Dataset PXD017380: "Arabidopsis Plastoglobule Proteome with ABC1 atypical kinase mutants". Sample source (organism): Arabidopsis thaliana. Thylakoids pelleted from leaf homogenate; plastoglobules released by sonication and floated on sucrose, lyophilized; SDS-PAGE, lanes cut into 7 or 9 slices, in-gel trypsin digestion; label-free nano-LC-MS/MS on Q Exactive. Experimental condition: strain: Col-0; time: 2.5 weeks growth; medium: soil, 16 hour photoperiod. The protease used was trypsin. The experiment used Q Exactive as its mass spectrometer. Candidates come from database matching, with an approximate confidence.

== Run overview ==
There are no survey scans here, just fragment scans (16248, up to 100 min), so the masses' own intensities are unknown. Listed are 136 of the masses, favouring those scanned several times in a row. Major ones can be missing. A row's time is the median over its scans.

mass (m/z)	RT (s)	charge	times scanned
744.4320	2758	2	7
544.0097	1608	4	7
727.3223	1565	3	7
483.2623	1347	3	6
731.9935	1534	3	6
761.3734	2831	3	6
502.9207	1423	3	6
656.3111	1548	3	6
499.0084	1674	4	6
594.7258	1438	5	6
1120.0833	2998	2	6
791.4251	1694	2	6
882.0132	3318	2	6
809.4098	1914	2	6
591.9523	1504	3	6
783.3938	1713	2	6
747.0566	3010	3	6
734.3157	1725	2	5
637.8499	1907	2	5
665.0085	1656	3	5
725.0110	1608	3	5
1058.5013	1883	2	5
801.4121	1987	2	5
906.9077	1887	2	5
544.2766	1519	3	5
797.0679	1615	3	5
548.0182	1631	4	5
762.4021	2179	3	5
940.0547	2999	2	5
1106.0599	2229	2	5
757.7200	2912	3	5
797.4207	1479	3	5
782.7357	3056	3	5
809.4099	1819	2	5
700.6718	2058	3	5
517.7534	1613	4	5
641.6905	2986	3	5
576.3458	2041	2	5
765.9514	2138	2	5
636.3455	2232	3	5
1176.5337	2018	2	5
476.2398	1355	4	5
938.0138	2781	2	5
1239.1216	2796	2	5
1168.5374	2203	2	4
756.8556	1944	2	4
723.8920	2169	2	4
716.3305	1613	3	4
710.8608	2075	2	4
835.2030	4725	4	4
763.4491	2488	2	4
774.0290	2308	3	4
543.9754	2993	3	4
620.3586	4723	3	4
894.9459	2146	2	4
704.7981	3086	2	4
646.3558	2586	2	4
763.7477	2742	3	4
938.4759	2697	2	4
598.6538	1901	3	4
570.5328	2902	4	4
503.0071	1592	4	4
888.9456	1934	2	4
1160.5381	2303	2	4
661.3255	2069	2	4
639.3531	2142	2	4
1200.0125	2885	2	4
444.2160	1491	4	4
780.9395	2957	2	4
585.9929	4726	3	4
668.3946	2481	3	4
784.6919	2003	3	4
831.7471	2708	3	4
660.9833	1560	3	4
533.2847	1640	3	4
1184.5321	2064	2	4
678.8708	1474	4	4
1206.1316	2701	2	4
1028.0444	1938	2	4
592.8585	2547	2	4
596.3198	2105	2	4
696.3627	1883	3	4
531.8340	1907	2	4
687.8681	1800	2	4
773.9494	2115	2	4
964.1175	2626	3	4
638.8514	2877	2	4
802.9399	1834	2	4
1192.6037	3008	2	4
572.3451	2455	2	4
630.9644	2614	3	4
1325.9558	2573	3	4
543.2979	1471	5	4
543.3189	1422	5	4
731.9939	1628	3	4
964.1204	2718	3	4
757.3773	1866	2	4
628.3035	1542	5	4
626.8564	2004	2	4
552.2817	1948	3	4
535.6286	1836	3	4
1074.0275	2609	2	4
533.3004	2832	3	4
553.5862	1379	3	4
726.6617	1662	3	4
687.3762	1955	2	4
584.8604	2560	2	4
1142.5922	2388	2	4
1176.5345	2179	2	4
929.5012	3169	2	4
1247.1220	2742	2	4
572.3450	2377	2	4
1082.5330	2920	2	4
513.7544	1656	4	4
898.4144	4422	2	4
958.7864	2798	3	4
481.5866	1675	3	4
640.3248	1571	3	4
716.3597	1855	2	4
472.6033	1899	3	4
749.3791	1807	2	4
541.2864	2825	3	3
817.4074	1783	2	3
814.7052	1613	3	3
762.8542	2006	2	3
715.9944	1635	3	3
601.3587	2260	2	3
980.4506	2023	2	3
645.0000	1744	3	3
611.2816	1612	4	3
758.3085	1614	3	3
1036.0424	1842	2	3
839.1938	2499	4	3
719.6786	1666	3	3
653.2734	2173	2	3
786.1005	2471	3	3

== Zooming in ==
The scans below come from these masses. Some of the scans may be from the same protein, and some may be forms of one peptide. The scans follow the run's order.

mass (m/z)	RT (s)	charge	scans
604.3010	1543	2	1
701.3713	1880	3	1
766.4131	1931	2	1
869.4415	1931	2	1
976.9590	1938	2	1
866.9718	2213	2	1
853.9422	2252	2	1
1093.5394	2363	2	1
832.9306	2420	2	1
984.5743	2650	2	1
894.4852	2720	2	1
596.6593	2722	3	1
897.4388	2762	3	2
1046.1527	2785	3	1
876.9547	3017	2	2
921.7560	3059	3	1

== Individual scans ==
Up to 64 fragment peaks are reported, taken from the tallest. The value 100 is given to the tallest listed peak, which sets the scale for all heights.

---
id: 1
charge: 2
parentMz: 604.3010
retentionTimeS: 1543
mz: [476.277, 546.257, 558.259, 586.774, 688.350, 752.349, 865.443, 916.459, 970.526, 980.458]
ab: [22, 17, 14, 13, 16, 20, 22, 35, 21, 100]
Ion assignments: 476.277 [y4], 546.257 [y9-NH3++], 688.350 [y6-CH4SO], 752.349 [y6], 865.443 [y7], 916.459 [y8-CH4SO], 980.458 [y8]
Peptide call: VQDIM(+15.99)ETVEK, strong, 90%

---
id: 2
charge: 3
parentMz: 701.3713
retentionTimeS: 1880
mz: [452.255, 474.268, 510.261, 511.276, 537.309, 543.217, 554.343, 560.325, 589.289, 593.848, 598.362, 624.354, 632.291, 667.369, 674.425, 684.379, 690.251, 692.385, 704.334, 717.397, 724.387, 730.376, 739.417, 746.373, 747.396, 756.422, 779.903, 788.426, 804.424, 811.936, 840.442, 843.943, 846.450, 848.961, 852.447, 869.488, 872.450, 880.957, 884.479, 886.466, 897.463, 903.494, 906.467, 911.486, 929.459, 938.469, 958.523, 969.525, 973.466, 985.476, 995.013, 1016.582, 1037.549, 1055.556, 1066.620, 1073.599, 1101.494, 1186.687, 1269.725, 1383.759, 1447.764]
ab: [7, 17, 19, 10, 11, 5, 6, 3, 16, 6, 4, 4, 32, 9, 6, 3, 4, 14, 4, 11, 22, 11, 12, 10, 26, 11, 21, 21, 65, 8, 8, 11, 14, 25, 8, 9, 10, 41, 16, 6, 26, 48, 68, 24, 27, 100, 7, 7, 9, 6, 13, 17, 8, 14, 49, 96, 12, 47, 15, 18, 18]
Ion assignments: 452.255 [y8++], 474.268 [y4], 510.261 [b5-NH3], 537.309 [y10++], 593.848 [y11++], 667.369 [y12++], 692.385 [y13-CH4SO++], 717.397 [y6], 724.387 [y13++], 779.903 [y14-NH3++], 804.424 [y7], 848.961 [y16-CH4SO++], 852.447 [y15++], 872.450 [y16-NH3++], 880.957 [y16++], 886.466 [y8-NH3], 903.494 [y8], 906.467 [y17-CH4SO++], 929.459 [y17-H2O++], 938.469 [y17++], 995.013 [y18++], 1016.582 [y9], 1073.599 [y10], 1186.687 [y11], 1269.725 [y12-CH4SO], 1383.759 [y13-CH4SO], 1447.764 [y13]
Peptide call: LIDGQQNM(+15.99)LGLVSKDEAVR, very strong, 99%

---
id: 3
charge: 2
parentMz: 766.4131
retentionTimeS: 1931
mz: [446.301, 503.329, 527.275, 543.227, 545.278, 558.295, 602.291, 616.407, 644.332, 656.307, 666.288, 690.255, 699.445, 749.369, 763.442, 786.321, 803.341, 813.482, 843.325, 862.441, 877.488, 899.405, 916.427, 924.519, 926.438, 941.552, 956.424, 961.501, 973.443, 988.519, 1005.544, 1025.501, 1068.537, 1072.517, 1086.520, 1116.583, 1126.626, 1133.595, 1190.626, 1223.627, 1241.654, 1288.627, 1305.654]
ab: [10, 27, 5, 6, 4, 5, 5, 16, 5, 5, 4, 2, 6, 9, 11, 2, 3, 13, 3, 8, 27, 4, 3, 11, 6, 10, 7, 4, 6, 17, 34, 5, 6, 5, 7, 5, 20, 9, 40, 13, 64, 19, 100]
Compared with scan 2, this peptide measures about 570.28 Da lighter. Shifted by that mass: that scan's y9 to 446.301 (y4 here), y11 to 616.407 (y6 here), y13 to 877.488 (y8 here).
Ion assignments: 446.301 [y4], 558.295 [y10-H2O++], 616.407 [y6], 644.332 [y12-H2O++], 699.445 [y7-CH4SO], 763.442 [y7], 813.482 [y8-CH4SO], 877.488 [y8], 899.405 [b8-NH3], 916.427 [b8], 941.552 [y9-CH4SO], 988.519 [y9-NH3], 1005.544 [y9], 1086.520 [b10], 1116.583 [y10-NH3], 1126.626 [y11-CH4SO], 1133.595 [y10], 1190.626 [y11], 1241.654 [y12-CH4SO], 1288.627 [y12-NH3], 1305.654 [y12]
Peptide call: LIDGQQNM(+15.99)LGLVSK, very strong, 99%

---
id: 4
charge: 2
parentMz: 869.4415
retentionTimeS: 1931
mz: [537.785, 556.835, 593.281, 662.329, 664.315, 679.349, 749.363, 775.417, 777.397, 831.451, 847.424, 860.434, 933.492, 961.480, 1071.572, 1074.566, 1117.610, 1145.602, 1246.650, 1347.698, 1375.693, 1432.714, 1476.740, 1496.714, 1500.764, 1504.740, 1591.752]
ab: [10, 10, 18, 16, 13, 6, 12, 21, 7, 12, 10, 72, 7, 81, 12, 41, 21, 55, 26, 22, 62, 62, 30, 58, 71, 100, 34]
Ion assignments: 537.785 [b9++], 593.281 [y5], 662.329 [b5], 664.315 [y6], 679.349 [b12-H2O++], 775.417 [b6], 777.397 [y7], 860.434 [p-H2O++], 961.480 [b8], 1074.566 [b9], 1117.610 [a10], 1145.602 [b10], 1246.650 [b11], 1347.698 [a12], 1375.693 [b12], 1476.740 [a13], 1504.740 [b13]
Peptide call: RFQTEIGELATEESK, very strong, 99%

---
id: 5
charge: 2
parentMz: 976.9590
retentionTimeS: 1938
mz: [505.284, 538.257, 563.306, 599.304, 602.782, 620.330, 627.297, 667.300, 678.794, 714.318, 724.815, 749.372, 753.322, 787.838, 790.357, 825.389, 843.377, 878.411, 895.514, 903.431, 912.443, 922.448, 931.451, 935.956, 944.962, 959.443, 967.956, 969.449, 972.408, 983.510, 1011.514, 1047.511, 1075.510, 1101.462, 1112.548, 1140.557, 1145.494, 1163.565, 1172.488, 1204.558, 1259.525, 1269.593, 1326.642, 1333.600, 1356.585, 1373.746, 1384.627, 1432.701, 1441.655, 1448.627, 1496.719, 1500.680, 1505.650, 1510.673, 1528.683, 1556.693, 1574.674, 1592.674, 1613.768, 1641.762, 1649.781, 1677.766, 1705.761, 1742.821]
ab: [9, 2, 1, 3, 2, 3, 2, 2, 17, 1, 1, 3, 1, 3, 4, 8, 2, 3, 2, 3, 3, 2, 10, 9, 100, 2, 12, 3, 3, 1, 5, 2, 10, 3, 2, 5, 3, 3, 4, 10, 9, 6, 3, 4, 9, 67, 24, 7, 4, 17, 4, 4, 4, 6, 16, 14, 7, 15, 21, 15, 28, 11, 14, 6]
Ion assignments: 538.257 [b8++], 599.304 [a5], 602.782 [b9++], 620.330 [y6], 627.297 [b5], 667.300 [b10++], 724.815 [b11++], 749.372 [y7], 753.322 [b12++], 787.838 [b13-H2O++], 790.357 [b6], 825.389 [y14++], 878.411 [y8], 903.431 [y15++], 912.443 [b7-CH4SO], 944.962 [p-CH4SO++], 967.956 [p-H2O++], 1011.514 [b8-CH4SO], 1047.511 [a8], 1075.510 [b8], 1140.557 [b9-CH4SO], 1163.565 [y10], 1204.558 [b9], 1269.593 [b10-CH4SO], 1326.642 [y11], 1333.600 [b10], 1384.627 [b11-CH4SO], 1441.655 [b12-CH4SO], 1448.627 [b11], 1505.650 [b12], 1528.683 [b13-CH4SO], 1574.674 [b13-H2O], 1592.674 [b13], 1641.762 [b14-CH4SO], 1649.781 [y14], 1677.766 [a14], 1705.761 [b14], 1742.821 [b15-CH4SO]
Peptide call: M(+15.99)RPPEYWVEEDGSITK, very strong, 99%

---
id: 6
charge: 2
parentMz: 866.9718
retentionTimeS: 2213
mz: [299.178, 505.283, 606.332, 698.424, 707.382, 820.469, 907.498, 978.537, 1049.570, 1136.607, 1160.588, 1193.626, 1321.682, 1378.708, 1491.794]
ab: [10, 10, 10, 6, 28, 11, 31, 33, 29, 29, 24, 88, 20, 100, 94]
Ion assignments: 505.283 [y4], 606.332 [y5], 707.382 [y6], 820.469 [y7], 907.498 [y8], 978.537 [y9], 1049.570 [y10], 1136.607 [y11], 1193.626 [y12], 1321.682 [y13], 1378.708 [y14], 1491.794 [y15]
Peptide call: IQLGQGSAASITTNMLK, very strong, 99%

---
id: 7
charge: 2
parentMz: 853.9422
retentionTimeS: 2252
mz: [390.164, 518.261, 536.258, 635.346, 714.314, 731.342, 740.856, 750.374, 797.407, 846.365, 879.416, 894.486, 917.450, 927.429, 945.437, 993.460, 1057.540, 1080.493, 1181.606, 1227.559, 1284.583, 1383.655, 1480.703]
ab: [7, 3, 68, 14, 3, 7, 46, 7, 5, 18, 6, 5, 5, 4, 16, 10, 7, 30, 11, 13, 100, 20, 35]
Ion assignments: 518.261 [y4-H2O], 635.346 [y5], 740.856 [y13++], 750.374 [y6], 797.407 [y14++], 879.416 [y7], 993.460 [y8], 1080.493 [y9], 1227.559 [y10], 1284.583 [y11], 1383.655 [y12], 1480.703 [y13]
Peptide call: LLPVGFSNEDVPYEK, very strong, 99%

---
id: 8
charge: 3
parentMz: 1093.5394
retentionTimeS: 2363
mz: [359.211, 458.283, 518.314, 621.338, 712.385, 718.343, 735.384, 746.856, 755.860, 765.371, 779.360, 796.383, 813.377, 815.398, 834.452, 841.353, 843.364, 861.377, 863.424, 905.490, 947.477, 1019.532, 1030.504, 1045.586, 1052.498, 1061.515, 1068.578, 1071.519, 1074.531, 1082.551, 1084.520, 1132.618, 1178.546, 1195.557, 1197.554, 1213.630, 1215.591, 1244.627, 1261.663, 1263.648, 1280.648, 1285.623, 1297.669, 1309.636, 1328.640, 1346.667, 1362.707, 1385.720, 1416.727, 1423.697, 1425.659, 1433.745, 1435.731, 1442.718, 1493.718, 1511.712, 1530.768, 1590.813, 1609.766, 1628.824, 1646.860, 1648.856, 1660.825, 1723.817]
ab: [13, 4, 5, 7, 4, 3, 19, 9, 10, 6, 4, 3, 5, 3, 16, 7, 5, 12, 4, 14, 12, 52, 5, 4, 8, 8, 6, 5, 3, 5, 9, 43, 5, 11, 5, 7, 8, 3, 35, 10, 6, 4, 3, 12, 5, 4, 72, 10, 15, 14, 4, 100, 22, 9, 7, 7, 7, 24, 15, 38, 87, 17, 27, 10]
Ion assignments: none
Peptide call: none found

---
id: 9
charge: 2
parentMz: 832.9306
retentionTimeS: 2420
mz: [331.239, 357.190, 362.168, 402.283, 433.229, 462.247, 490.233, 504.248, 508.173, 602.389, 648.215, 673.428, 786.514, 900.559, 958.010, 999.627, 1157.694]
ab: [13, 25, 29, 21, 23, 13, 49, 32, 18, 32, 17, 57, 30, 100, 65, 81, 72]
Ion assignments: 331.239 [y3], 508.173 [b5], 602.389 [y6], 673.428 [y7], 786.514 [y8], 900.559 [y9], 999.627 [y10], 1157.694 [y12]
Peptide call: YGDGDGTVNLASLAALK, strong, 90%

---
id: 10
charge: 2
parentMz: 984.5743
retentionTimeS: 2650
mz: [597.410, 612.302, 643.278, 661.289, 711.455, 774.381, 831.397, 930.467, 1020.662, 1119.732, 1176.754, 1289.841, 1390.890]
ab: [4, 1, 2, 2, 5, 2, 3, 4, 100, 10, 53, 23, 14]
Ion assignments: 597.410 [y5], 711.455 [y6], 774.381 [b8-H2O], 831.397 [b9-H2O], 930.467 [b10-H2O], 1020.662 [y9], 1119.732 [y10], 1176.754 [y11], 1289.841 [y12], 1390.890 [y13]
Peptide call: TFASGNTLGVPLVNPLLVR, strong, 90%

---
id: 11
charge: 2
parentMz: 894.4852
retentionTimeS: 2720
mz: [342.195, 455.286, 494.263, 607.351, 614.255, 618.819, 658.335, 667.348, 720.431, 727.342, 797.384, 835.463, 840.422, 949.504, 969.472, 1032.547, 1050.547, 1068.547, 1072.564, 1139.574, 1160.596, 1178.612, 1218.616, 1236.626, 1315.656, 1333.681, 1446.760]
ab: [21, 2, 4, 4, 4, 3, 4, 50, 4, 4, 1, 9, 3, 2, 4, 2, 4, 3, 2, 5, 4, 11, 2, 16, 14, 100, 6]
Ion assignments: 455.286 [b4], 494.263 [internal PPAVE], 607.351 [internal PPAVEI], 614.255 [y5], 618.819 [y11++], 658.335 [y12-H2O++], 667.348 [y12++], 720.431 [b7], 727.342 [y6], 840.422 [y7], 969.472 [y8], 1068.547 [y9], 1139.574 [y10], 1218.616 [y11-H2O], 1236.626 [y11], 1315.656 [y12-H2O], 1333.681 [y12], 1446.760 [y13]
Peptide call: DIILPPAVEIIDNTQH, very strong, 99%

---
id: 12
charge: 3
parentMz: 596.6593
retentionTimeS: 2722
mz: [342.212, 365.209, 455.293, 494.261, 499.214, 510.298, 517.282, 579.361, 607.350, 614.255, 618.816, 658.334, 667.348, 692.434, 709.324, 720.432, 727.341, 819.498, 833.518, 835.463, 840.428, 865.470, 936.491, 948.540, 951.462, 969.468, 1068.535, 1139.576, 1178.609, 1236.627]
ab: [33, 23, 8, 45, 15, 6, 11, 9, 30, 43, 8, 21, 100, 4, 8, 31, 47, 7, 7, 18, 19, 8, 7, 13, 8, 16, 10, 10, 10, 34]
The same neutral mass as scan 11, at another charge and at about the same time. Recurring here: scan 11's y6, y7, y8, y9, y10, y11, y11++ and y12++.
Ion assignments: 455.293 [b4], 494.261 [internal PPAVE], 510.298 [internal PAVEI], 607.350 [internal PPAVEI], 614.255 [y5], 618.816 [y11++], 658.334 [y12-H2O++], 667.348 [y12++], 692.434 [a7], 709.324 [y6-H2O], 720.432 [b7], 727.341 [y6], 819.498 [b8], 840.428 [y7], 948.540 [b9], 951.462 [y8-H2O], 969.468 [y8], 1068.535 [y9], 1139.576 [y10], 1236.627 [y11]
Peptide call: DIILPPAVEIIDNTQH, very strong, 99%

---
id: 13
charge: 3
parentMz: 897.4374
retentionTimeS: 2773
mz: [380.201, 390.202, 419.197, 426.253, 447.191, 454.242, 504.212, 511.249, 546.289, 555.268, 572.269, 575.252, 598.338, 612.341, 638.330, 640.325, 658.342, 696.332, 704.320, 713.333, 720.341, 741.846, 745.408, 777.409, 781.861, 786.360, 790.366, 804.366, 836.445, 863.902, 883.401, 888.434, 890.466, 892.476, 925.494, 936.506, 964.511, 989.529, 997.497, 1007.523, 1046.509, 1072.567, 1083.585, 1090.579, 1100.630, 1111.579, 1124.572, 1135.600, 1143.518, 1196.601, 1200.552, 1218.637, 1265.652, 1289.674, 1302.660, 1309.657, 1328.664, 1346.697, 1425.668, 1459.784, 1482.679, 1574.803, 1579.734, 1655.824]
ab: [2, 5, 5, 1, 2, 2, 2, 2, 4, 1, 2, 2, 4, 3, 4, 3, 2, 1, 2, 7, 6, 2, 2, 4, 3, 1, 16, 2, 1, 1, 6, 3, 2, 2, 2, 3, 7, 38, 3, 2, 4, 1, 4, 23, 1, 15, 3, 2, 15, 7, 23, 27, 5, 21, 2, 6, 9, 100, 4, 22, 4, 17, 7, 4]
Ion assignments: 390.202 [y4], 426.253 [a4], 454.242 [b4], 572.269 [y10++], 640.325 [b5], 704.320 [y13-H2O++], 713.333 [y13++], 720.341 [y7], 741.846 [y14++], 781.861 [y15-NH3++], 790.366 [y15++], 863.902 [y16++], 883.401 [y8], 964.511 [b9], 1083.585 [a10], 1111.579 [b10], 1143.518 [y10], 1200.552 [y11], 1265.652 [b12], 1425.668 [y13], 1482.679 [y14], 1579.734 [y15]
Peptide call: WPLGWPLGGFPGPQGPYYC(+57.02)AVGADK, strong, 90%

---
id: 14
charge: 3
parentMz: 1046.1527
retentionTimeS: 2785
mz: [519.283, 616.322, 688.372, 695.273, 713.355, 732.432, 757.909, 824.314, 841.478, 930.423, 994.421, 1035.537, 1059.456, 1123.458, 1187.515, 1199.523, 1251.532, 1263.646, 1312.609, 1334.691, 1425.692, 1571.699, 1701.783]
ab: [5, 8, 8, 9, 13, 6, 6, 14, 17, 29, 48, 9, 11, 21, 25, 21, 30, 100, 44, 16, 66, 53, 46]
Ion assignments: 695.273 [y5], 713.355 [b14++], 824.314 [y6], 930.423 [y8-CH4SO], 994.421 [y8], 1123.458 [y9], 1199.523 [b12], 1251.532 [y10], 1312.609 [b13], 1425.692 [b14], 1701.783 [b16]
Peptide call: EADTSASTGHELLLFEALQEGLEEEM(+15.99)DR, strong, 90%

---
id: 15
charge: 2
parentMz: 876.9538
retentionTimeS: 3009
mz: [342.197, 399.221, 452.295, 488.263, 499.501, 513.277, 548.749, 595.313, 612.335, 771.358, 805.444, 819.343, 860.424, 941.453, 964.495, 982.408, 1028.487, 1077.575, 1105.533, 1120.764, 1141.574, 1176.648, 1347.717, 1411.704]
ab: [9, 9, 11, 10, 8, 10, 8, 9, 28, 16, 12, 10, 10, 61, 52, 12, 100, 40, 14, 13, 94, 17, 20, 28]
Ion assignments: 342.197 [b3], 399.221 [b4], 513.277 [b5], 595.313 [b6-NH3], 612.335 [b6], 771.358 [y6], 941.453 [y8], 1028.487 [y9], 1077.575 [y10-CH4SO], 1141.574 [y10], 1176.648 [y11-CH4SO], 1411.704 [y13]
Peptide call: DILGNVLSGLSM(+15.99)QFSR, strong, 90%

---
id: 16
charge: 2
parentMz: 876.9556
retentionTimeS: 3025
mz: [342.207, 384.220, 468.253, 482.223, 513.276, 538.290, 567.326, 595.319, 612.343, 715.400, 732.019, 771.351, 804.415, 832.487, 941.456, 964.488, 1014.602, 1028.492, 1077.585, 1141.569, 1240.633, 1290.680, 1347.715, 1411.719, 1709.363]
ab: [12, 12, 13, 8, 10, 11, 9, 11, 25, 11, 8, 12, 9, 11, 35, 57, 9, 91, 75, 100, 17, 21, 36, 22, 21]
The same precursor as scan 15 and at about the same time. Shared peaks include that scan's b5, b6, y6, y8, y9, y10 and y13.
Ion assignments: 342.207 [b3], 513.276 [b5], 595.319 [b6-NH3], 612.343 [b6], 771.351 [y6], 941.456 [y8], 964.488 [y9-CH4SO], 1028.492 [y9], 1077.585 [y10-CH4SO], 1141.569 [y10], 1240.633 [y11], 1347.715 [y13-CH4SO], 1411.719 [y13]
Peptide call: DILGNVLSGLSM(+15.99)QFSR, strong, 90%

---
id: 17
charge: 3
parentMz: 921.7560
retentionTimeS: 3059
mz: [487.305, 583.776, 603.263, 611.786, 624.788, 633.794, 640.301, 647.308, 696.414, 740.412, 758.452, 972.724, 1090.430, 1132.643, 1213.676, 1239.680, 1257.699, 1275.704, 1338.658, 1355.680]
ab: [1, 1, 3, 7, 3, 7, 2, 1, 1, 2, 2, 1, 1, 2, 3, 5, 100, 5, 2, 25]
Ion assignments: none
Peptide call: unknown

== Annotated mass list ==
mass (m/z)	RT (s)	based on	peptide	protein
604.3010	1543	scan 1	VQDIM(+15.99)ETVEK	LYSA2
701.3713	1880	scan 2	LIDGQQNM(+15.99)LGLVSKDEAVR	IF3-2
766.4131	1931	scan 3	LIDGQQNM(+15.99)LGLVSK	IF3-2
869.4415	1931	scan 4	RFQTEIGELATEESK	IF3-2
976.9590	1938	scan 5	M(+15.99)RPPEYWVEEDGSITK	LYSA2 (or a close relative)
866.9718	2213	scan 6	IQLGQGSAASITTNMLK	DTC
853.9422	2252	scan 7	LLPVGFSNEDVPYEK	MSL1
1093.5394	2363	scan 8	not assigned	-
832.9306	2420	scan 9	YGDGDGTVNLASLAALK	LCAT1
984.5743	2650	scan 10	TFASGNTLGVPLVNPLLVR	LCAT1
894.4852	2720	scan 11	DIILPPAVEIIDNTQH	rpoA
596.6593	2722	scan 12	DIILPPAVEIIDNTQH	rpoA
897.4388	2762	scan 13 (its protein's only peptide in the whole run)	WPLGWPLGGFPGPQGPYYC(+57.02)AVGADK	GLN1-5 (rests on one peptide)
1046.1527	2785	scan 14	EADTSASTGHELLLFEALQEGLEEEM(+15.99)DR	PDH-E1 BETA
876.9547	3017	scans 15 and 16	DILGNVLSGLSM(+15.99)QFSR	MSL1
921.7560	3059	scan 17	not assigned	-

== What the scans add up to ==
- Scans 1 and 5: 2 peptides of Diaminopimelate decarboxylase 2, chloroplastic (LYSA2, Q94A94). These scans cover residues 87-96 and 457-472 of its 489 residues. 1 of the peptides could also come from a close relative.
- Scans 2, 3 and 4: 3 peptides of Translation initiation factor IF3-2, chloroplastic (IF3-2, O82234). These scans cover residues 102-120 and 223-237 of its 312 residues.
- Scans 7, 15 and 16: 2 peptides of Mechanosensitive ion channel protein 1, mitochondrial (MSL1, Q8VZL4). These scans cover residues 189-203 and 327-342 of its 497 residues.
- Scans 9 and 10: 2 peptides of Lecithin-cholesterol acyltransferase-like 1 (LCAT1, Q9FZI8). These scans cover residues 250-268 and 370-386 of its 432 residues.